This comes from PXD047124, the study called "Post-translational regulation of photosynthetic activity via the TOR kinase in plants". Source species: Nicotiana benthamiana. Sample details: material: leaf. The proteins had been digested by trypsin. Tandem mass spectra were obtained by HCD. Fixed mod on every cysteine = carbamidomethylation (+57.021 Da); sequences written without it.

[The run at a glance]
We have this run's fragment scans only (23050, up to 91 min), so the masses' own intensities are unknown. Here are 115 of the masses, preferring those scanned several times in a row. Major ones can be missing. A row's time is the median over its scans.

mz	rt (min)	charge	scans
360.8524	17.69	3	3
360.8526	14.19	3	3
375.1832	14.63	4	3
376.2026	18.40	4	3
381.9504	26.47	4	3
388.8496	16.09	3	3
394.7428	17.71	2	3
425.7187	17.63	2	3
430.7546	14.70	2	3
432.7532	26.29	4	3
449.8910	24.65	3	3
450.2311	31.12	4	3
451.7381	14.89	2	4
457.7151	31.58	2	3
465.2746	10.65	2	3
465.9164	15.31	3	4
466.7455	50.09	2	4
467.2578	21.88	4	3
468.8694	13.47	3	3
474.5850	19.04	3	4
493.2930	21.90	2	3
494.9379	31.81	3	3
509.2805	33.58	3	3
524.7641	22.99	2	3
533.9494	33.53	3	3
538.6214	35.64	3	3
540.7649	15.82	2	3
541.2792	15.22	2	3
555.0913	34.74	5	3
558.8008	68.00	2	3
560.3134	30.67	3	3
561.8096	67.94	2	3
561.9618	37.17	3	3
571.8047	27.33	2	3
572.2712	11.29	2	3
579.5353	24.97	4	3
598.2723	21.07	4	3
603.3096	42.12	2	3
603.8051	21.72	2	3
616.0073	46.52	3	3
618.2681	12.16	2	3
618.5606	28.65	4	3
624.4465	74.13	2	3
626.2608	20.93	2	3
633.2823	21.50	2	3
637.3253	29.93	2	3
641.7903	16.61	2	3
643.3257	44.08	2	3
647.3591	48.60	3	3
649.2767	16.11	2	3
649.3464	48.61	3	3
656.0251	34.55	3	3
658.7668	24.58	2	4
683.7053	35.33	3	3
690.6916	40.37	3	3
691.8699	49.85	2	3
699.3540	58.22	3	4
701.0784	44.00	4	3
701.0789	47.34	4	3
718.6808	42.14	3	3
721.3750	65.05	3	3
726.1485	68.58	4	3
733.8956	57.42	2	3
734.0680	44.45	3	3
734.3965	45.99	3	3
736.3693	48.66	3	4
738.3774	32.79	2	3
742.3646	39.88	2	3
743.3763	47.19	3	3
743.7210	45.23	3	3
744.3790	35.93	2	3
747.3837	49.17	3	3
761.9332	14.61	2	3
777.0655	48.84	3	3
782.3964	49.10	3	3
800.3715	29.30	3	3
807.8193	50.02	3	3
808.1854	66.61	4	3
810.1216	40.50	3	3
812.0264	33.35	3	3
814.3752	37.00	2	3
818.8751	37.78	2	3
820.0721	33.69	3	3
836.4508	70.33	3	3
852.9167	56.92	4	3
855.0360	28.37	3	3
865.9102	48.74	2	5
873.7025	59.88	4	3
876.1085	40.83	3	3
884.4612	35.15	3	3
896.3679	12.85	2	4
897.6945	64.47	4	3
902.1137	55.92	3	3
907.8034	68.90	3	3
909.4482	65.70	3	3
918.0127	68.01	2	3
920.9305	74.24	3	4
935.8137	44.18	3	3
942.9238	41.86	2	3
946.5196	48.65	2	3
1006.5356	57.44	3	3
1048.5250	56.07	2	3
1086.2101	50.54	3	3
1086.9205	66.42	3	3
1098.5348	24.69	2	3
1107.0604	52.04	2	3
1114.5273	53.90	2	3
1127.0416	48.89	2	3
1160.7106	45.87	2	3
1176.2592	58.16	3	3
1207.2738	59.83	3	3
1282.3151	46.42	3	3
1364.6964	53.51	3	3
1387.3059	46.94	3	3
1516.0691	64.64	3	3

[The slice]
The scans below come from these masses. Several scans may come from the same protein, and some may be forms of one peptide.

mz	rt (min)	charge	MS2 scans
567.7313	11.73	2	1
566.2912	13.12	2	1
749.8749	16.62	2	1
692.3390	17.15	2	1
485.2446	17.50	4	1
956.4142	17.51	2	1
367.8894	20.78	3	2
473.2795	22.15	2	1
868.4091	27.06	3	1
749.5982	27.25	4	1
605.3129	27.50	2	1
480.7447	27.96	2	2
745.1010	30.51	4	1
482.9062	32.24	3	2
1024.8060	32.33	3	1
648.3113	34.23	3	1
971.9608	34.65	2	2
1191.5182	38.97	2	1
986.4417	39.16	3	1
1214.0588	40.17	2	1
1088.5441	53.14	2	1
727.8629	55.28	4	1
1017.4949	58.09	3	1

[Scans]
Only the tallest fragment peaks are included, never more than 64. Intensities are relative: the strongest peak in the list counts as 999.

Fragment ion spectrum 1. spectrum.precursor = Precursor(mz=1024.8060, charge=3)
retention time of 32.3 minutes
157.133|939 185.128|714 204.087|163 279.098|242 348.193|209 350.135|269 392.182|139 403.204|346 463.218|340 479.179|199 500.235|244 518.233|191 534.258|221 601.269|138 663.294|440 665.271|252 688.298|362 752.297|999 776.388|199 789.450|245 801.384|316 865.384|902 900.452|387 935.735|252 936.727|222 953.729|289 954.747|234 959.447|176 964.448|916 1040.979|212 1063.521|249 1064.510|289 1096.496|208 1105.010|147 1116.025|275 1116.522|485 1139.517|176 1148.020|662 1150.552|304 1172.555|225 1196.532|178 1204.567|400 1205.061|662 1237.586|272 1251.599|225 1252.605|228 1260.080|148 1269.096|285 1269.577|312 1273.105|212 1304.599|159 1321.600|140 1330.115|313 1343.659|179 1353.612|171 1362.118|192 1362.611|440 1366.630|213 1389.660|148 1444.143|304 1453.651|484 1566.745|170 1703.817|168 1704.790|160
Fragment ions:
m/z 403.204: y3
m/z 518.233: y4
m/z 601.269: y5-64
m/z 665.271: y5
m/z 688.298: y6-64
m/z 752.297: y6
m/z 801.384: b14-18^2+
m/z 865.384: y7
m/z 900.452: y8-64
m/z 964.448: y8
m/z 1063.521: y9
m/z 1150.552: y10
m/z 1204.567: b22^2+
m/z 1205.061: b22^2+ M+1
m/z 1251.599: y11
m/z 1252.605: y11 M+1
m/z 1269.096: b23-18^2+
m/z 1269.577: b23-17^2+
m/z 1366.630: y12
m/z 1389.660: y13-64
m/z 1453.651: y13
Interpretation: [+27.9949]-HLNEEELGQLQTQASDTSVVLSM[+15.9949]DNNR
Assignment confidence: very low, 25%
Competing matches: HLNEEELGQLQT[+27.9949]QASDTSVVLSM[+15.9949]DNNR [very low, 10%]; something unlisted [moderate, 65%]
The fragments leave the site open.

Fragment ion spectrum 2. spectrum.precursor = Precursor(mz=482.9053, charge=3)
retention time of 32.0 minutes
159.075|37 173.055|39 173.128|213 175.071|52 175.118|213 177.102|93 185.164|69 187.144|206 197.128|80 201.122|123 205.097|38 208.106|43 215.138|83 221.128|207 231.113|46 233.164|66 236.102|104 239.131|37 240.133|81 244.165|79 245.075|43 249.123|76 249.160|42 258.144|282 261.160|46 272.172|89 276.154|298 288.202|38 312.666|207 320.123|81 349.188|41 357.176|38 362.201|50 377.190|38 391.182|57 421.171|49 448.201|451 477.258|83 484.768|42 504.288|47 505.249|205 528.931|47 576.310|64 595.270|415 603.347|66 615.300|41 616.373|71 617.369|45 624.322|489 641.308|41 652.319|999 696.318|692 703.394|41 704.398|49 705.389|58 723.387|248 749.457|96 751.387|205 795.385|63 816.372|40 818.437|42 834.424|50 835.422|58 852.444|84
Fragment ions:
m/z 173.055: internal GD
m/z 173.128: internal VT-28
m/z 177.102: internal GF-28
m/z 201.122: internal VT
m/z 205.097: internal GF
m/z 221.128: internal TF-28
m/z 231.113: internal TF-18
m/z 245.075: internal DE
m/z 249.123: internal TF
m/z 258.144: y2-18
m/z 276.154: y2
m/z 320.123: internal FGD
m/z 391.182: y3
m/z 421.171: internal TFGD
m/z 448.201: y4
m/z 477.258: a5
m/z 505.249: b5
m/z 595.270: y5
m/z 624.322: a6
m/z 652.319: b6
m/z 696.318: y6
m/z 723.387: a7
m/z 751.387: b7
m/z 795.385: y7
m/z 834.424: b8-18
Interpretation: SRGFGFVTFGDEK
Assignment confidence: very high, 99%
From: Glycine-rich RNA-binding protein-like (LOC104249507, Q40425, Nicotiana sylvestris)

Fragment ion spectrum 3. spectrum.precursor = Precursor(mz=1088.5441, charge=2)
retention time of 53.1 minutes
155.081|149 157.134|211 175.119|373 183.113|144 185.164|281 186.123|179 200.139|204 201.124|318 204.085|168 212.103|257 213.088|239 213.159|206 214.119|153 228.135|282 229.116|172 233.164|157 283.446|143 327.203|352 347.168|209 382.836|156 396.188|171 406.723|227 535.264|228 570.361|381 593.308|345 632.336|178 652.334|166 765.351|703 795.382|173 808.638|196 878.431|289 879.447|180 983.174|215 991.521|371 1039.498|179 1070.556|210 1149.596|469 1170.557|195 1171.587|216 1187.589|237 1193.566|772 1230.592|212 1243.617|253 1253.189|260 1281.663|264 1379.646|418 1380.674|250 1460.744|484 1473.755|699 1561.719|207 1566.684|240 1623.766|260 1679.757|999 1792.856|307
Fragment ions:
m/z 175.119: y1
m/z 185.164: a2
m/z 213.159: b2
m/z 347.168: y3
m/z 593.308: y5
m/z 652.334: b7-17
m/z 765.351: y7
m/z 878.431: y8
m/z 991.521: y9
m/z 1193.566: y11
m/z 1379.646: y12
m/z 1679.757: y15
m/z 1792.856: y16
Interpretation: IVGNIGDQWSDLLGDFVGDR
Assignment confidence: high, 90%
From: Acid phosphatase 1-like (LOC104241878, A0A1U7XZQ3, Nicotiana sylvestris)

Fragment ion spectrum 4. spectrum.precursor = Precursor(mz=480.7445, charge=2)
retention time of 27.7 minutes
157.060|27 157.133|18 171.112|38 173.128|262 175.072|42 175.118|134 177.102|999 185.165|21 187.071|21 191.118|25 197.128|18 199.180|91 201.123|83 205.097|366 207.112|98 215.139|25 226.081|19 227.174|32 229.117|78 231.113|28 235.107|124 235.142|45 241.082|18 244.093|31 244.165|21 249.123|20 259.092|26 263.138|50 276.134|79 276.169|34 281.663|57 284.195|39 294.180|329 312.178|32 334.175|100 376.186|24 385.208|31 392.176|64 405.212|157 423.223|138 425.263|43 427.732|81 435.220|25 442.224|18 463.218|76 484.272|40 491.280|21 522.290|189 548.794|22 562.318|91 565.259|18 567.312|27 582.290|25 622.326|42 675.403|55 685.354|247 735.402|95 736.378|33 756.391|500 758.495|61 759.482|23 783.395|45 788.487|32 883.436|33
Fragment ions:
m/z 177.102: a2
m/z 201.123: internal VE-28
m/z 205.097: b2
m/z 207.112: internal AY-28
m/z 229.117: internal VE
m/z 235.107: internal AY
m/z 235.142: internal YV-28
m/z 263.138: internal YV
m/z 276.134: b3
m/z 276.169: y2-18
m/z 294.180: y2
m/z 334.175: y5-18^2+
m/z 376.186: internal VEF
m/z 405.212: y3-18
m/z 423.223: y3
m/z 463.218: internal AYVE
m/z 522.290: y4
m/z 685.354: y5
m/z 756.391: y6
Interpretation: GFAYVEFK
Assignment confidence: very high, 99%
From: Serine/arginine-rich splicing factor SR45 (LOC104249751, A0A1U7Z0U7, Nicotiana sylvestris)

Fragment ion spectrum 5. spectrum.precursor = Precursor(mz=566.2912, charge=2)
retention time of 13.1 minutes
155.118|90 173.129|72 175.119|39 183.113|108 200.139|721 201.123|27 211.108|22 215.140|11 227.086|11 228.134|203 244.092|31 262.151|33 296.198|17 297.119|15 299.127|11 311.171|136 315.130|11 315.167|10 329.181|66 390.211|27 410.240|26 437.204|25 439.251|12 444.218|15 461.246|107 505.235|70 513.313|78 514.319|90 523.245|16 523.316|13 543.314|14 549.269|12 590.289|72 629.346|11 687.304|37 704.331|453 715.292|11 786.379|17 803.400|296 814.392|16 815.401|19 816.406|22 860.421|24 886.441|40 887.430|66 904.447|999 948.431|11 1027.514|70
Fragment ions:
m/z 173.129: internal TV-28
m/z 175.119: y1
m/z 183.113: internal TV-18
m/z 200.139: a2
m/z 201.123: internal TV
m/z 211.108: b2-17
m/z 215.140: internal IT
m/z 228.134: b2
m/z 244.092: internal NE
m/z 262.151: y2
m/z 297.119: internal NEA-18
m/z 311.171: b3-18
m/z 315.130: internal NEA
m/z 315.167: internal TVN
m/z 329.181: b3
m/z 390.211: y3
m/z 410.240: b4-18
m/z 444.218: y4-17
m/z 461.246: y4
m/z 590.289: y5
m/z 687.304: y6-17
m/z 704.331: y6
m/z 786.379: y7-17
m/z 803.400: y7
m/z 886.441: y8-18
m/z 904.447: y8
Interpretation: NITVNEAQSR
Assignment confidence: very high, 99%
From: Glycine-rich RNA-binding protein-like (LOC104249507, Q40425, Nicotiana sylvestris)

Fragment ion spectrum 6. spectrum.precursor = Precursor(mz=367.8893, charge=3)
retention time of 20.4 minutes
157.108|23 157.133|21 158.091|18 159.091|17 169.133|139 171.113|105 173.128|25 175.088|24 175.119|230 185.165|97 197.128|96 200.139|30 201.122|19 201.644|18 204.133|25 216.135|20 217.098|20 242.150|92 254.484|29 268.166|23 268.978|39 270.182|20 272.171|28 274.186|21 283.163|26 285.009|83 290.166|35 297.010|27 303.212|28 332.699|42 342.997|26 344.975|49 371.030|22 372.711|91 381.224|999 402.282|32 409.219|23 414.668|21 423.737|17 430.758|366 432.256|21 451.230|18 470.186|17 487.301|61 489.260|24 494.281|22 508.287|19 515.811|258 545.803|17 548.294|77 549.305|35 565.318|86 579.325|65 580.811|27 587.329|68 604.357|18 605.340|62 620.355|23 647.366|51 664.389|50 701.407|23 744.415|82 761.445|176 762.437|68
Fragment ions:
m/z 157.108: y1-18
m/z 158.091: y1-17
m/z 169.133: internal VP-28
m/z 171.113: internal GI
m/z 175.119: y1
m/z 197.128: internal VP
m/z 242.150: b3
m/z 268.166: internal PVA
m/z 270.182: internal GIV
m/z 283.163: y4^2+
m/z 332.699: y5^2+
m/z 372.711: y6-17^2+
m/z 381.224: y6^2+
m/z 430.758: y7^2+
m/z 487.301: y8^2+
m/z 494.281: y3
m/z 515.811: y9^2+
m/z 548.294: y4-17
m/z 565.318: y4
m/z 587.329: internal PVAYR
m/z 647.366: y5-17
m/z 664.389: y5
m/z 744.415: y6-17
m/z 761.445: y6
Interpretation: AGIVPVAYRR
Assignment confidence: very high, 98%
From: Expansin (LOC104240826, A0A1U7XSW7, Nicotiana sylvestris)

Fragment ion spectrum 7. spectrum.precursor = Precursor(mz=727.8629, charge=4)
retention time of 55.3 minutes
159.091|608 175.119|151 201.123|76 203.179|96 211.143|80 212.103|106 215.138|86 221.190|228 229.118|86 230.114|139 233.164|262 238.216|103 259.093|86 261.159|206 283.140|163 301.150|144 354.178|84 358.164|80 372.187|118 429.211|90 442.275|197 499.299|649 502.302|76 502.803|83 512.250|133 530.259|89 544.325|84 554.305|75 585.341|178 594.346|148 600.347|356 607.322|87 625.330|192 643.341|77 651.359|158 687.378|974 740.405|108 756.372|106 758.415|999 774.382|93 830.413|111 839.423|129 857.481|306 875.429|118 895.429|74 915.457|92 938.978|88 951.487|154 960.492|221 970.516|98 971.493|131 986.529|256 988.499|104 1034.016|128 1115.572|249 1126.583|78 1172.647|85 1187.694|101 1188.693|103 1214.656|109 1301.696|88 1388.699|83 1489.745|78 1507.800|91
Fragment ions:
m/z 159.091: W immonium
m/z 175.119: y1
m/z 201.123: internal LS
m/z 212.103: b3-18
m/z 215.138: internal TI
m/z 229.118: internal VE
m/z 230.114: b3
m/z 259.093: internal EE
m/z 283.140: b4-18
m/z 301.150: b4
m/z 354.178: b5-18
m/z 358.164: internal VEE
m/z 372.187: b5
m/z 429.211: b6
m/z 442.275: y4
m/z 499.299: y5
m/z 512.250: b7-18
m/z 530.259: b7
m/z 600.347: y6
m/z 625.330: b8-18
m/z 643.341: b8
m/z 687.378: y7
m/z 740.405: y8-18
m/z 756.372: b9-18
m/z 758.415: y8
m/z 774.382: b9
m/z 857.481: y9
m/z 875.429: b10
m/z 970.516: b11-18
m/z 986.529: y10
m/z 988.499: b11
m/z 1115.572: y11
m/z 1388.699: y14
m/z 1489.745: y15
Interpretation: AASAAGTIMTLSSWATSSVEEVASTGPGIR
Assignment confidence: very high, 99%
From: (S)-2-hydroxy-acid oxidase (LOC104245167, A0A1U7YAR6, Nicotiana sylvestris)

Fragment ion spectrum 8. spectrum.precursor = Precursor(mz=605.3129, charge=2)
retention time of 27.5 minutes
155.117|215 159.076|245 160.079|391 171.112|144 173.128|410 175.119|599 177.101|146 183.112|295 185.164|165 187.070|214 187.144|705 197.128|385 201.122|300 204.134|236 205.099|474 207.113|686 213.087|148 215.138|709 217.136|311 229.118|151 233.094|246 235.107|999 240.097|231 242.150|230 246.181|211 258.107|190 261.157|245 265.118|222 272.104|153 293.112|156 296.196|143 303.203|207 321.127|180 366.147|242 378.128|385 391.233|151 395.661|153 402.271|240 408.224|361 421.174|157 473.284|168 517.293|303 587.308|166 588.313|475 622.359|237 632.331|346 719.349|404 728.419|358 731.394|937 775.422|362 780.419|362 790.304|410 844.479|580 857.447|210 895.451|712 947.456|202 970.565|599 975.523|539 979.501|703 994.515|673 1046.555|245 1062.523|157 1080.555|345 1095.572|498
Fragment ions:
m/z 207.113: a2
m/z 235.107: b2
m/z 246.181: y2
m/z 366.147: b3
m/z 402.271: y4
m/z 517.293: y5
m/z 632.331: y6
m/z 731.394: y7
m/z 844.479: y8
m/z 975.523: y9
m/z 1046.555: y10
Interpretation: YAMLVDDGVVK
Assignment confidence: very high, 99%
From: Glutaredoxin-dependent peroxiredoxin (LOC104224168, A0A1U7WIJ1, Nicotiana sylvestris)

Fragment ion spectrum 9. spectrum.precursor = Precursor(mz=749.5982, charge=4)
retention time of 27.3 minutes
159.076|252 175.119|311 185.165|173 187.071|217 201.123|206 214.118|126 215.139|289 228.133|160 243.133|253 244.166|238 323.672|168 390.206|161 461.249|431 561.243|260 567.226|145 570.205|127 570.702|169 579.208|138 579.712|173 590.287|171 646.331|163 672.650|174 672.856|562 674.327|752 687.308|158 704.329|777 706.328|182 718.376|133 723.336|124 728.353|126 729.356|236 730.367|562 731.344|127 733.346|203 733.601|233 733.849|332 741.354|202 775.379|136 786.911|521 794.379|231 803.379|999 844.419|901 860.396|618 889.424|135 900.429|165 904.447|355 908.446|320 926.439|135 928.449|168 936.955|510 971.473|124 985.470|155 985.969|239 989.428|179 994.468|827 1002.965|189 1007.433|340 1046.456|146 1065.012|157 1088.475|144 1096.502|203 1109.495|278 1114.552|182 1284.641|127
Fragment ions:
m/z 159.076: internal DA-28
m/z 175.119: y1
m/z 187.071: internal DA
m/z 201.123: internal TV
m/z 214.118: internal VN
m/z 215.139: internal IT
m/z 228.133: internal NI
m/z 243.133: internal IE
m/z 390.206: y3
m/z 461.249: y4
m/z 561.243: b5
m/z 590.287: y5
m/z 646.331: a6
m/z 672.856: y12^2+
m/z 674.327: b6
m/z 687.308: y6-17
m/z 704.329: y6
m/z 730.367: y13^2+
m/z 731.344: y20^3+
m/z 733.346: p-64^4+
m/z 733.601: p-64^4+ M+1
m/z 733.849: p-64^4+ M+2
m/z 775.379: a7
m/z 786.911: y14^2+
m/z 803.379: b7
m/z 844.419: y15^2+
m/z 860.396: b8
m/z 904.447: y8
m/z 908.446: y16^2+
m/z 928.449: y17-17^2+
m/z 936.955: y17^2+
m/z 985.470: y18-18^2+
m/z 985.969: y18-17^2+
m/z 989.428: b18^2+
m/z 994.468: y18^2+
m/z 1007.433: b9
m/z 1096.502: b20^2+
m/z 1114.552: y10-17
Interpretation: SMRDAIEGM[+15.9949]N[+0.9840]GQDLDGRNITVNEAQSR with an M+1 precursor
Assignment confidence: high, 90%
From: Glycine-rich RNA-binding protein-like (LOC104249507, Q40425, Nicotiana sylvestris)

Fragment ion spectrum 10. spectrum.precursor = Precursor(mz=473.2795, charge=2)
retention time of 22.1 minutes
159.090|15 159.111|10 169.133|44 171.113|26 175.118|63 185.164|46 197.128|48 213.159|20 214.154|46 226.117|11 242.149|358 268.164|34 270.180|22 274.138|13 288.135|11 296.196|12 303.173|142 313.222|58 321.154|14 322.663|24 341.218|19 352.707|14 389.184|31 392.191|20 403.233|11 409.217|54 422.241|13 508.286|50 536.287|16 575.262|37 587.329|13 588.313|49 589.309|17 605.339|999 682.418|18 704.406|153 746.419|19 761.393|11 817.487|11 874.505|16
Compared with scan 6, the neutral mass is about 156.10 Da lighter. Shared peaks include scan 6's b3 and y1. Moved by the same mass, divided by the ion's charge: that scan's y4 to 409.217 (y3 here), y5 to 508.286 (y4 here), y6 to 605.339 (y5 here), y6^2+ to 303.173 (y5^2+ here), y7^2+ to 352.707 (y6^2+ here).
Fragment ions:
m/z 169.133: internal VP-28
m/z 171.113: internal GI
m/z 175.118: y1
m/z 185.164: internal IV-28
m/z 197.128: internal VP
m/z 213.159: internal IV
m/z 214.154: a3
m/z 242.149: b3
m/z 268.164: internal PVA
m/z 270.180: internal GIV
m/z 296.196: internal VPV
m/z 303.173: y5^2+
m/z 313.222: a4
m/z 321.154: y2-17
m/z 341.218: b4
m/z 352.707: y6^2+
m/z 392.191: y3-17
m/z 409.217: y3
m/z 508.286: y4
m/z 588.313: y5-17
m/z 605.339: y5
m/z 704.406: y6
m/z 817.487: y7
m/z 874.505: y8
Interpretation: AGIVPVAYR
Assignment confidence: very high, 99%
From: Expansin (LOC104240826, A0A1U7XSW7, Nicotiana sylvestris)

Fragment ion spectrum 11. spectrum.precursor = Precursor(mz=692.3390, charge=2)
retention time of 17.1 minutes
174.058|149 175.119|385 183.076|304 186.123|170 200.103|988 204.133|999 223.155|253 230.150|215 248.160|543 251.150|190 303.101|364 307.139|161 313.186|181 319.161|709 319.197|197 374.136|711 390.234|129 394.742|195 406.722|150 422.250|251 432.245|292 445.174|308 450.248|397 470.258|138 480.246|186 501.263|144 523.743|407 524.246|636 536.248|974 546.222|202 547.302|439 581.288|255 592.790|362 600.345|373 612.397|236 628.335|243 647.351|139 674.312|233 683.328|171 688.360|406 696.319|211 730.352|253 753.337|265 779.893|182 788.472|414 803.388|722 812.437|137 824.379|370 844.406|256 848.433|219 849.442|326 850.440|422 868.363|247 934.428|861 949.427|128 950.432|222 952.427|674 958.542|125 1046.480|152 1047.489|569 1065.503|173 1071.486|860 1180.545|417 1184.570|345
Fragment ions:
m/z 183.076: b2-17
m/z 186.123: y2-18
m/z 200.103: b2
m/z 204.133: y2
m/z 223.155: internal LH-28
m/z 251.150: internal LH
m/z 313.186: b3
m/z 319.161: y3
m/z 422.250: a4
m/z 432.245: y4
m/z 450.248: b4
m/z 536.248: y10^2+
m/z 581.288: b5
m/z 592.790: y11^2+
m/z 683.328: p-18^2+
m/z 688.360: y7
m/z 696.319: b6
m/z 753.337: b7
m/z 803.388: y8
m/z 824.379: b8
m/z 934.428: y9
m/z 952.427: b9
m/z 1065.503: b10
m/z 1071.486: y10
m/z 1180.545: b11
m/z 1184.570: y11
Interpretation: AQLHMDGAQIDGK
Assignment confidence: very high, 99%
From: Serine/arginine-rich splicing factor SR45 (LOC104249751, A0A1U7Z0U7, Nicotiana sylvestris)

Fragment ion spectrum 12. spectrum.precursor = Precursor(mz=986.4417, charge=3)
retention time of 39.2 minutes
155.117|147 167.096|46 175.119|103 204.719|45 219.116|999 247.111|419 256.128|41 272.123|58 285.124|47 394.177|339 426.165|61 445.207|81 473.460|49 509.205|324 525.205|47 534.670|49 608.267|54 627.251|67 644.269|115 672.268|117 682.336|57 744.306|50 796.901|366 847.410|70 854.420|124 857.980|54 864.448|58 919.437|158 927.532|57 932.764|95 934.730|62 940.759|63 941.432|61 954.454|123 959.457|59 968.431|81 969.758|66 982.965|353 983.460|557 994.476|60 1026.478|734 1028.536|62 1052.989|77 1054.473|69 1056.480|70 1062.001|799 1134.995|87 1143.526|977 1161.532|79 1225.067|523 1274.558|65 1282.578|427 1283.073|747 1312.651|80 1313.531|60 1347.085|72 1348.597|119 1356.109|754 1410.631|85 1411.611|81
Fragment ions:
m/z 175.119: y1
m/z 219.116: a2
m/z 247.111: b2
m/z 394.177: b3
m/z 426.165: internal FDY
m/z 445.207: b4-64
m/z 509.205: b4
m/z 608.267: b5-64
m/z 672.268: b5
m/z 796.901: y13^2+
m/z 847.410: y7-17
m/z 854.420: y14^2+
m/z 864.448: y7
m/z 954.454: y16^2+
m/z 982.965: y17^2+
m/z 983.460: y17^2+ M+1
m/z 1026.478: y18^2+
m/z 1052.989: y19-18^2+
m/z 1062.001: y19^2+
m/z 1143.526: y20^2+
m/z 1225.067: y21^2+
m/z 1282.578: y22^2+
m/z 1283.073: y22^2+ M+1
m/z 1347.085: y23-18^2+
m/z 1348.597: b23^2+
m/z 1356.109: y23^2+
Interpretation: M[+15.9949]VFDYYASGAEDQWTLAENRNAFSR
Assignment confidence: very high, 99%
From: (S)-2-hydroxy-acid oxidase (LOC104245167, A0A1U7YAR6, Nicotiana sylvestris)

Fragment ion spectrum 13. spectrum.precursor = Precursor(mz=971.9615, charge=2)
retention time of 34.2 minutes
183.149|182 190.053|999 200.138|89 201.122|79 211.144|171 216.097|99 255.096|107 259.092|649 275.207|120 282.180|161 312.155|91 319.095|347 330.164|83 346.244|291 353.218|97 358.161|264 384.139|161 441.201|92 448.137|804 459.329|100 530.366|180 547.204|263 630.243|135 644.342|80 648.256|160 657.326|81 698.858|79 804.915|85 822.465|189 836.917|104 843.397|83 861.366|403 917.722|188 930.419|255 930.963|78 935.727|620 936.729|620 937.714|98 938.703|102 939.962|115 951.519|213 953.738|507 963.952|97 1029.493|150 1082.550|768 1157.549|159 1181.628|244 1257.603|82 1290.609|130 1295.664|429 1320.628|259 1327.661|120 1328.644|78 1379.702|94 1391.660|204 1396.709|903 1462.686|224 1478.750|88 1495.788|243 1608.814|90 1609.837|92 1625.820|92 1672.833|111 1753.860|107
Fragment ions:
m/z 190.053: b1
m/z 200.138: internal AK
m/z 201.122: internal VT
m/z 216.097: internal TN
m/z 255.096: b2-64
m/z 259.092: internal EE
m/z 275.207: y2
m/z 312.155: internal EVT-18
m/z 319.095: b2
m/z 330.164: internal EVT
m/z 346.244: y3
m/z 358.161: internal EEV
m/z 384.139: b3-64
m/z 448.137: b3
m/z 459.329: y4
m/z 530.366: y5
m/z 547.204: b4
m/z 630.243: b5-18
m/z 648.256: b5
m/z 698.858: y12^2+
m/z 822.465: y7
m/z 861.366: b7
m/z 939.962: p-64^2+
m/z 951.519: y8
m/z 1082.550: y9
m/z 1181.628: y10
m/z 1295.664: y11
m/z 1396.709: y12
m/z 1478.750: y13-17
m/z 1495.788: y13
m/z 1753.860: y15
Interpretation: [+42.0106]-M[+15.9949]EEVTNVMEYEAIAKK
Assignment confidence: very high, 99%
From: (S)-2-hydroxy-acid oxidase (LOC104245167, A0A1U7YAR6, Nicotiana sylvestris)

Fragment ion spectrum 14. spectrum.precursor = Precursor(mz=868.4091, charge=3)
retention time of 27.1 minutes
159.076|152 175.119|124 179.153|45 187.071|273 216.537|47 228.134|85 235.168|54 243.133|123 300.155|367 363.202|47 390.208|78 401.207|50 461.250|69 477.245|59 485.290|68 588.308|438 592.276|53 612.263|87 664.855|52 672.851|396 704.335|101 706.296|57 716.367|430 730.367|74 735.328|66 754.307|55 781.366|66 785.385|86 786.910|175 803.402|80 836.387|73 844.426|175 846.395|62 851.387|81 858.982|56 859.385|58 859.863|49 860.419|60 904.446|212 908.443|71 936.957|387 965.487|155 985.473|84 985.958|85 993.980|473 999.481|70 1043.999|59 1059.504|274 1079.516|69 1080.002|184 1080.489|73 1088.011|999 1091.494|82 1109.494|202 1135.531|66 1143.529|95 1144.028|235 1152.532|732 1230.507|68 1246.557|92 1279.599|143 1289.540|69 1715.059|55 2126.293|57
Against scan 5, this peptide measures about 1471.64 Da heavier. The peaks in common include that scan's y1, y3, y4, y6, y7 and y8.
Fragment ions:
m/z 159.076: a2
m/z 175.119: y1
m/z 187.071: b2
m/z 228.134: internal NI
m/z 243.133: internal IE
m/z 300.155: b3
m/z 390.208: y3
m/z 461.250: y4
m/z 672.851: y12^2+
m/z 704.335: y6
m/z 730.367: y13^2+
m/z 785.385: y7-18
m/z 786.910: y14^2+
m/z 803.402: y7
m/z 844.426: y15^2+
m/z 904.446: y8
m/z 908.443: y16^2+
m/z 936.957: y17^2+
m/z 985.473: y18-17^2+
m/z 993.980: y18^2+
m/z 1059.504: y19^2+
m/z 1088.011: y20^2+
m/z 1143.529: y21-18^2+
m/z 1144.028: y21-17^2+
m/z 1152.532: y21^2+
Interpretation: DAIEGMNGQDLDGRNITVNEAQSR
Assignment confidence: very high, 99%
From: Glycine-rich RNA-binding protein-like (LOC104249507, Q40425, Nicotiana sylvestris)

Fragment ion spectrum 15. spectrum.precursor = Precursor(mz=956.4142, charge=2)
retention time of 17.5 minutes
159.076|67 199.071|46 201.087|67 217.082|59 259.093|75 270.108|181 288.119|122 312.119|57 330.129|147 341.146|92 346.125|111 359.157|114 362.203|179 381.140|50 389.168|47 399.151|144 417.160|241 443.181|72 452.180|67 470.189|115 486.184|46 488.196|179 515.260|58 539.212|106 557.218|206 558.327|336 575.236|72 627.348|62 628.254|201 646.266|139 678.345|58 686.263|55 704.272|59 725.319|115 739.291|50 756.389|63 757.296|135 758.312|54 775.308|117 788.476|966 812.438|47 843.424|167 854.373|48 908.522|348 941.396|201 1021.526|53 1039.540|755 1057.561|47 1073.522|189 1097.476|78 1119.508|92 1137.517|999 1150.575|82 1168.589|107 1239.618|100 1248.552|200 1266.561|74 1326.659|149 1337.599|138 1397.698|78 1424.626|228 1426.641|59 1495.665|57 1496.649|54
Fragment ions:
m/z 270.108: b3-18
m/z 288.119: b3
m/z 312.119: internal AEE-18
m/z 330.129: internal AEE
m/z 341.146: b4-18
m/z 359.157: b4
m/z 417.160: internal TDAE
m/z 470.189: b5-18
m/z 488.196: b5
m/z 757.296: y6-18
m/z 775.308: y6
m/z 1119.508: b10-18
m/z 1137.517: b10
m/z 1424.626: y11
Interpretation: ATDAEELYMIHTDCSR
Assignment confidence: high, 90%
From: Uncharacterized protein LOC104247280 (LOC104247280, A0A1U7YEI2, Nicotiana sylvestris)

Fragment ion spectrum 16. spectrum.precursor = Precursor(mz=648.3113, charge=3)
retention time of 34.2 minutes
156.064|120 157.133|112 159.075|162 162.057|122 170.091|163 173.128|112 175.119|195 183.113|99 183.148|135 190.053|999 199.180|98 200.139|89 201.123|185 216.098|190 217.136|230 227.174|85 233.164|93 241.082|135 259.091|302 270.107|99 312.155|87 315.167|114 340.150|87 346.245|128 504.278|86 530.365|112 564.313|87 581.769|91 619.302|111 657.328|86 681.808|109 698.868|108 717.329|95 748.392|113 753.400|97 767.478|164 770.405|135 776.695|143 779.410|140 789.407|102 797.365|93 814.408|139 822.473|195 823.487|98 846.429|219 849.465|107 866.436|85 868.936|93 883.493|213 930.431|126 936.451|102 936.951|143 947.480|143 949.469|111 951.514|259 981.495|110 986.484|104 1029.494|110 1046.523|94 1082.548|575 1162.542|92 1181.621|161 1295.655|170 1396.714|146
The same neutral mass as scan 13, at another charge and at about the same time. Shared peaks include scan 13's y5, y7, y8, y9, y10, y11, y12 and y12^2+.
Fragment ions:
m/z 162.057: a1
m/z 190.053: b1
m/z 315.167: internal VTN
m/z 346.245: y3
m/z 530.365: y5
m/z 698.868: y12^2+
m/z 748.392: y13^2+
m/z 797.365: b7-64
m/z 822.473: y7
m/z 951.514: y8
m/z 1082.548: y9
m/z 1181.621: y10
m/z 1295.655: y11
m/z 1396.714: y12
Interpretation: [+42.0106]-M[+15.9949]EEVTNVMEYEAIAKK
Assignment confidence: very high, 99%
From: (S)-2-hydroxy-acid oxidase (LOC104245167, A0A1U7YAR6, Nicotiana sylvestris)

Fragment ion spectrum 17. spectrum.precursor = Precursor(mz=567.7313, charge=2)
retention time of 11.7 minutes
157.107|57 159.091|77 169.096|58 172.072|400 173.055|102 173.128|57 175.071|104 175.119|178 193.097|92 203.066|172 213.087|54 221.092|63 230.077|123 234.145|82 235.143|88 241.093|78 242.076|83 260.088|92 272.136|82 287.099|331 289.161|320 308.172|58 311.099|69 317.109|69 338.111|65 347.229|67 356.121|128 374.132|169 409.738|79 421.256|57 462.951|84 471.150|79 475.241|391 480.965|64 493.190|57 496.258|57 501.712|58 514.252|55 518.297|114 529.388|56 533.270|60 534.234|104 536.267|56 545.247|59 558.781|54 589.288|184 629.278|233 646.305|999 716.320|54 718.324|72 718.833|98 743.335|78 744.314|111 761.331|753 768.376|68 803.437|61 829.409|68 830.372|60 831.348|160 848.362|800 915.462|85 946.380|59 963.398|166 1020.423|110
Fragment ions:
m/z 159.091: W immonium
m/z 172.072: b3
m/z 173.055: internal GD
m/z 175.071: internal DS-28
m/z 203.066: internal DS
m/z 230.077: internal GGD
m/z 242.076: internal GDS-18
m/z 260.088: internal GDS
m/z 272.136: y2-17
m/z 287.099: b4
m/z 289.161: y2
m/z 317.109: internal GGDS
m/z 356.121: b5-18
m/z 374.132: b5
m/z 471.150: b6-18
m/z 475.241: y3
m/z 493.190: b10-17^2+
m/z 501.712: b10^2+
m/z 514.252: internal GNWR
m/z 589.288: y4
m/z 629.278: y5-17
m/z 646.305: y5
m/z 743.335: y6-18
m/z 744.314: y6-17
m/z 761.331: y6
m/z 831.348: y7-17
m/z 848.362: y7
m/z 946.380: y8-17
m/z 963.398: y8
m/z 1020.423: y9
Interpretation: GGGDSDGNWRN
Assignment confidence: very high, 99%
From: Glycine-rich RNA-binding protein-like (LOC104249507, Q40425, Nicotiana sylvestris)

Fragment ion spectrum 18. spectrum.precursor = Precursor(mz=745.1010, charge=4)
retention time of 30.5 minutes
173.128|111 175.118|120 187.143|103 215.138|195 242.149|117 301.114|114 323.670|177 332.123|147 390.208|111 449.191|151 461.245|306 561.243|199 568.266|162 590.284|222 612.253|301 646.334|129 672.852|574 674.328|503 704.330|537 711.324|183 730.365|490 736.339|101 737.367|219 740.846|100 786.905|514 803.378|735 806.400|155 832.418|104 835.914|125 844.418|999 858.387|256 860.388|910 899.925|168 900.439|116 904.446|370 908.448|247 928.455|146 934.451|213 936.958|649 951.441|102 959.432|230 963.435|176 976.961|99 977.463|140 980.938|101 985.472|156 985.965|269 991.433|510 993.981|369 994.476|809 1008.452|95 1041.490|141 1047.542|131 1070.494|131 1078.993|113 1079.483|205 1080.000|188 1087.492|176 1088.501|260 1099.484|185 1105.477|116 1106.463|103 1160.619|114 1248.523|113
Relative to scan 14, this peptide measures about 374.17 Da heavier. Recurring here: scan 14's y8, y12^2+, y13^2+, y14^2+, y15^2+, y16^2+, y17^2+ and y18^2+. Shifted by that mass: that scan's b2 to 561.243 (b5 here), b3 to 674.328 (b6 here).
Fragment ions:
m/z 175.118: y1
m/z 187.143: internal IT-28
m/z 215.138: internal IT
m/z 301.114: internal GQD
m/z 390.208: y3
m/z 461.245: y4
m/z 561.243: b5
m/z 590.284: y5
m/z 646.334: a6
m/z 672.852: y12^2+
m/z 674.328: b6
m/z 704.330: y6
m/z 730.365: y13^2+
m/z 740.846: p-17^4+
m/z 786.905: y14^2+
m/z 835.914: y15-17^2+
m/z 844.418: y15^2+
m/z 860.388: b8
m/z 904.446: y8
m/z 908.448: y16^2+
m/z 936.958: y17^2+
m/z 963.435: a9
m/z 980.938: b18^2+
m/z 985.472: y18-17^2+
m/z 991.433: b9
m/z 993.981: y18^2+
m/z 994.476: y18^2+ M+1
m/z 1078.993: b20-18^2+
m/z 1079.483: b20-17^2+
m/z 1105.477: b10
Interpretation: SMRDAIEGMNGQDLDGRNITVNEAQSR
Assignment confidence: moderate, 70%
Competing matches: AM[+15.9949]RDAIEGMNGQDLDGRNITVNEAQSR [very low, 20%]
Different peptides fit this precursor.
From: Glycine-rich RNA-binding protein-like (LOC104249507, Q40425, Nicotiana sylvestris), if the peptide is right

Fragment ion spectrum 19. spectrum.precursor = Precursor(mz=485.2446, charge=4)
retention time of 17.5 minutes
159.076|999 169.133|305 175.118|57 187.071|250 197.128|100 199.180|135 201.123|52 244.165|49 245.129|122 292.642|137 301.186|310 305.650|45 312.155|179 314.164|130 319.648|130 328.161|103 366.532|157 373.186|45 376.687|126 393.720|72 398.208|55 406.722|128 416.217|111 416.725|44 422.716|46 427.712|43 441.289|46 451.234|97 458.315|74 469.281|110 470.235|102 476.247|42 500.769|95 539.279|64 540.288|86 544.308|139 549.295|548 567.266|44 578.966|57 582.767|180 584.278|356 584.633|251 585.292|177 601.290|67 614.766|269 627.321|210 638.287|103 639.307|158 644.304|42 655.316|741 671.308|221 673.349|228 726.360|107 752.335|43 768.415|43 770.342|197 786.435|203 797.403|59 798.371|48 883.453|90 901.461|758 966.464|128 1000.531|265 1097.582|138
Fragment ions:
m/z 159.076: a2
m/z 169.133: internal PV-28
m/z 187.071: b2
m/z 197.128: internal PV
m/z 244.165: y2
m/z 301.186: y3
m/z 312.155: internal PVD
m/z 319.648: b6-18^2+
m/z 366.532: y10^3+
m/z 393.720: y7^2+
m/z 416.217: y4
m/z 451.234: y8^2+
m/z 470.235: internal PRTD
m/z 500.769: y9^2+
m/z 540.288: y10-18^2+
m/z 544.308: y5
m/z 549.295: y10^2+
m/z 584.278: internal PRTDN
m/z 584.633: y16^3+
m/z 638.287: b6-18
m/z 655.316: internal PRTDNA
m/z 673.349: y6
m/z 752.335: b7-18
m/z 770.342: b7
m/z 786.435: y7
m/z 883.453: y8-18
m/z 901.461: y8
m/z 1000.531: y9
m/z 1097.582: y10
Interpretation: DAPRTDNAPVDLEKDGPK
Assignment confidence: very high, 98%
From: Serine/arginine-rich splicing factor SR45 (LOC104249751, A0A1U7Z0U7, Nicotiana sylvestris)

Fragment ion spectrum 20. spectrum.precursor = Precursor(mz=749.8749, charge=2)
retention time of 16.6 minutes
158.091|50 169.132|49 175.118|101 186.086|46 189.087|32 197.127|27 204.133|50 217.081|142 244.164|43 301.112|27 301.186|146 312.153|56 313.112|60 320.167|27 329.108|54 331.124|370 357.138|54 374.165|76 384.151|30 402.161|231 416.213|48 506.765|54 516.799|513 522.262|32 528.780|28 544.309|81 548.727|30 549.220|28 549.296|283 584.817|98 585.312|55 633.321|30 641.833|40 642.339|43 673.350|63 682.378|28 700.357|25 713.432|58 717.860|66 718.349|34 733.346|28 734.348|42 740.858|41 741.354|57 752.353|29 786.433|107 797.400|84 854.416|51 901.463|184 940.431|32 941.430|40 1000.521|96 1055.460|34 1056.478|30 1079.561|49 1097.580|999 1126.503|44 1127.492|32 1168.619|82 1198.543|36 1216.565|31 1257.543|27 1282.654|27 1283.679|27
Compared with scan 19, this peptide measures about 439.21 Da lighter. The peaks in common include scan 19's y4, y5, y6, y7, y8, y9, y10 and y10^2+. Shifted by that mass: scan 19's b7 to 331.124 (b3 here).
Fragment ions:
m/z 158.091: internal NA-28
m/z 169.132: internal PV-28
m/z 186.086: internal NA
m/z 189.087: a2
m/z 197.127: internal PV
m/z 217.081: b2
m/z 244.164: y2
m/z 301.112: internal DNA
m/z 301.186: y3
m/z 312.153: internal PVD
m/z 313.112: b3-18
m/z 331.124: b3
m/z 374.165: a4
m/z 384.151: b4-18
m/z 402.161: b4
m/z 416.213: y4
m/z 544.309: y5
m/z 549.296: y10^2+
m/z 584.817: y11^2+
m/z 633.321: y12-17^2+
m/z 641.833: y12^2+
m/z 642.339: y12^2+ M+1
m/z 673.350: y6
m/z 682.378: internal PVDLEK
m/z 740.858: p-18^2+
m/z 741.354: p-17^2+
m/z 786.433: y7
m/z 901.463: y8
m/z 1000.521: y9
m/z 1079.561: y10-18
m/z 1097.580: y10
m/z 1168.619: y11
m/z 1282.654: y12
Interpretation: TDNAPVDLEKDGPK
Assignment confidence: very high, 99%
From: Serine/arginine-rich splicing factor SR45 (LOC104249751, A0A1U7Z0U7, Nicotiana sylvestris)

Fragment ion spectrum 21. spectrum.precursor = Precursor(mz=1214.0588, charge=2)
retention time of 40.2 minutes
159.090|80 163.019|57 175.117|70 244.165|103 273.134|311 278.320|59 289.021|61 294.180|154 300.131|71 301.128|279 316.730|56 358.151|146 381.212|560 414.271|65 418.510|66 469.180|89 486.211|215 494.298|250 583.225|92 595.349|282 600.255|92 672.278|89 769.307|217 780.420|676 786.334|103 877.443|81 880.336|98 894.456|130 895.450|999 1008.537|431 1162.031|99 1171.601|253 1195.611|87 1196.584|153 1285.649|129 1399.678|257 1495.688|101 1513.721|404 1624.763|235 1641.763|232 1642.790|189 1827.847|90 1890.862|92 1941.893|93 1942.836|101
Fragment ions:
m/z 159.090: W immonium
m/z 273.134: a2
m/z 294.180: y2
m/z 300.131: internal GQN
m/z 301.128: b2
m/z 358.151: b3
m/z 381.212: y3
m/z 469.180: b4-17
m/z 486.211: b4
m/z 494.298: y4
m/z 583.225: b5-17
m/z 595.349: y5
m/z 600.255: b5
m/z 769.307: b6-17
m/z 780.420: y7
m/z 786.334: b6
m/z 877.443: y8-18
m/z 895.450: y8
m/z 1008.537: y9
m/z 1171.601: y10
m/z 1285.649: y11
m/z 1399.678: y12
m/z 1495.688: y13-18
m/z 1513.721: y13
m/z 1624.763: y14-17
m/z 1641.763: y14
m/z 1827.847: y15
m/z 1941.893: y16
Interpretation: NWGQNWQNNNYLN[+0.9840]GQTLSFK
Assignment confidence: very high, 98%
From: Expansin (LOC104240826, A0A1U7XSW7, Nicotiana sylvestris)

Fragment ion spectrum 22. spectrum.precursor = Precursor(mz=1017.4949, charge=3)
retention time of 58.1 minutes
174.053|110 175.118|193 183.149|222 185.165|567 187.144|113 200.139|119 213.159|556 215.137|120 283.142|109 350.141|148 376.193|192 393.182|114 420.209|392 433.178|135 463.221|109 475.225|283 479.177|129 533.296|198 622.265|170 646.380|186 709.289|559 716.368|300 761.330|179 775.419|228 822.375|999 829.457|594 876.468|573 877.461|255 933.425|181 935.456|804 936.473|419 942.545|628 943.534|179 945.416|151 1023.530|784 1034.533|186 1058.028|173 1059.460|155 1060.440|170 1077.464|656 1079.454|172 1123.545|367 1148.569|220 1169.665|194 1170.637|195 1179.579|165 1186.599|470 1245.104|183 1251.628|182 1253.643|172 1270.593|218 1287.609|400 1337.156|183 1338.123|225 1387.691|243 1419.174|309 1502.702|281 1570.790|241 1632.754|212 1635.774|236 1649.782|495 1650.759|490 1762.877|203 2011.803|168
Fragment ions: -
Interpretation: unassigned

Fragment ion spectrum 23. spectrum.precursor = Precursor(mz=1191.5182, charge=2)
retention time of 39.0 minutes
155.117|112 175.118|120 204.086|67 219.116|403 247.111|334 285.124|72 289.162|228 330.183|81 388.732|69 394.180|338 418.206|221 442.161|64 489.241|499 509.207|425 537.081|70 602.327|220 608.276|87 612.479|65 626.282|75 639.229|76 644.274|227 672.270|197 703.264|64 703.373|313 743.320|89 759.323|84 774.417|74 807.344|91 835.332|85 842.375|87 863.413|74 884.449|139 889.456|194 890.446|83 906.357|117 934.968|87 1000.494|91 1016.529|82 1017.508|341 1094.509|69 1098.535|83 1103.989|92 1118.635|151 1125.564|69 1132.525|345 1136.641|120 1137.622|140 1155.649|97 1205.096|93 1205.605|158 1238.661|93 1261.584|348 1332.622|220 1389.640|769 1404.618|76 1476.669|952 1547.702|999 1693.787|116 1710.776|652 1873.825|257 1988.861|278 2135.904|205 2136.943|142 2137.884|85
Relative to scan 12, this peptide measures about 575.28 Da lighter. The peaks in common include that scan's b2, b3, b4, b5 and y1. Moved by the same mass: scan 12's y7 to 289.162 (y2 here).
Fragment ions:
m/z 175.118: y1
m/z 219.116: a2
m/z 247.111: b2
m/z 289.162: y2
m/z 330.183: b3-64
m/z 394.180: b3
m/z 418.206: y3
m/z 442.161: internal DYY
m/z 489.241: y4
m/z 509.207: b4
m/z 602.327: y5
m/z 644.274: a5
m/z 672.270: b5
m/z 703.373: y6
m/z 835.332: b6
m/z 842.375: b7-64
m/z 889.456: y7
m/z 906.357: b7
m/z 1000.494: y8-17
m/z 1017.508: y8
m/z 1132.525: y9
m/z 1261.584: y10
m/z 1332.622: y11
m/z 1389.640: y12
m/z 1476.669: y13
m/z 1547.702: y14
m/z 1710.776: y15
m/z 1873.825: y16
m/z 1988.861: y17
m/z 2135.904: y18
Interpretation: M[+15.9949]VFDYYASGAEDQWTLAENR
Assignment confidence: very high, 99%
From: (S)-2-hydroxy-acid oxidase (LOC104245167, A0A1U7YAR6, Nicotiana sylvestris)

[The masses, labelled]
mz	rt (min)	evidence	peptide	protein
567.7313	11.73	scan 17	GGGDSDGNWRN	Glycine-rich RNA-binding protein-like (Q40425)
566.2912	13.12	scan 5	NITVNEAQSR	Glycine-rich RNA-binding protein-like (Q40425)
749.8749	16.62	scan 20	TDNAPVDLEKDGPK	Serine/arginine-rich splicing factor SR45 (A0A1U7Z0U7)
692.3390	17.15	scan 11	AQLHMDGAQIDGK	Serine/arginine-rich splicing factor SR45 (A0A1U7Z0U7)
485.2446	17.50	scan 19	DAPRTDNAPVDLEKDGPK	Serine/arginine-rich splicing factor SR45 (A0A1U7Z0U7)
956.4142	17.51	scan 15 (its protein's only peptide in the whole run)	ATDAEELYMIHTDCSR	Uncharacterized protein LOC104247280 (A0A1U7YEI2) (rests on one peptide)
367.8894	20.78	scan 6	AGIVPVAYRR	Expansin (A0A1U7XSW7)
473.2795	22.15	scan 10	AGIVPVAYR	Expansin (A0A1U7XSW7)
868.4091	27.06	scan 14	DAIEGMNGQDLDGRNITVNEAQSR	Glycine-rich RNA-binding protein-like (Q40425)
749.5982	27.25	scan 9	SMRDAIEGM[+15.9949]N[+0.9840]GQDLDGRNITVNEAQSR with an M+1 precursor	Glycine-rich RNA-binding protein-like (Q40425)
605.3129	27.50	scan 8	YAMLVDDGVVK	Glutaredoxin-dependent peroxiredoxin (A0A1U7WIJ1)
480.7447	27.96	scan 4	GFAYVEFK	Serine/arginine-rich splicing factor SR45 (A0A1U7Z0U7)
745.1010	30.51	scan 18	SMRDAIEGMNGQDLDGRNITVNEAQSR (uncertain)	Glycine-rich RNA-binding protein-like (Q40425), if the peptide is right
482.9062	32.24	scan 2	SRGFGFVTFGDEK	Glycine-rich RNA-binding protein-like (Q40425)
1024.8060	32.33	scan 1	[+27.9949]-HLNEEELGQLQTQASDTSVVLSM[+15.9949]DNNR (only a guess)	-
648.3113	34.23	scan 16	[+42.0106]-M[+15.9949]EEVTNVMEYEAIAKK	(S)-2-hydroxy-acid oxidase (A0A1U7YAR6)
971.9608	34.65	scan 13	[+42.0106]-M[+15.9949]EEVTNVMEYEAIAKK	(S)-2-hydroxy-acid oxidase (A0A1U7YAR6)
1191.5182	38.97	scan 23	M[+15.9949]VFDYYASGAEDQWTLAENR	(S)-2-hydroxy-acid oxidase (A0A1U7YAR6)
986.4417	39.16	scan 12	M[+15.9949]VFDYYASGAEDQWTLAENRNAFSR	(S)-2-hydroxy-acid oxidase (A0A1U7YAR6)
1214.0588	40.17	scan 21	NWGQNWQNNNYLN[+0.9840]GQTLSFK	Expansin (A0A1U7XSW7)
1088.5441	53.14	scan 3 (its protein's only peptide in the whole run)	IVGNIGDQWSDLLGDFVGDR	Acid phosphatase 1-like (A0A1U7XZQ3) (rests on one peptide)
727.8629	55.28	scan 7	AASAAGTIMTLSSWATSSVEEVASTGPGIR	(S)-2-hydroxy-acid oxidase (A0A1U7YAR6)
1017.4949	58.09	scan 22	unknown	-

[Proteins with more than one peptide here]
- Scans 2, 5, 9, 14 and 17: 5 peptides of Glycine-rich RNA-binding protein-like (LOC104249507, Q40425, Nicotiana sylvestris). These scans cover residues 46-85 and 155-165 of its 165 residues. Scan 18 may belong here too.
- Scans 4, 11, 19 and 20: 4 peptides of Serine/arginine-rich splicing factor SR45 (LOC104249751, A0A1U7Z0U7, Nicotiana sylvestris). These scans cover residues 145-152, 160-172 and 200-217 of its 415 residues.
- Scans 6, 10 and 21: 3 peptides of Expansin (LOC104240826, A0A1U7XSW7, Nicotiana sylvestris). These scans cover residues 139-148 and 199-218 of its 249 residues.
- Scans 7, 12, 13, 16 and 23: 4 peptides of (S)-2-hydroxy-acid oxidase (LOC104245167, A0A1U7YAR6, Nicotiana sylvestris). These scans cover residues 1-16, 21-45 and 96-125 of its 371 residues.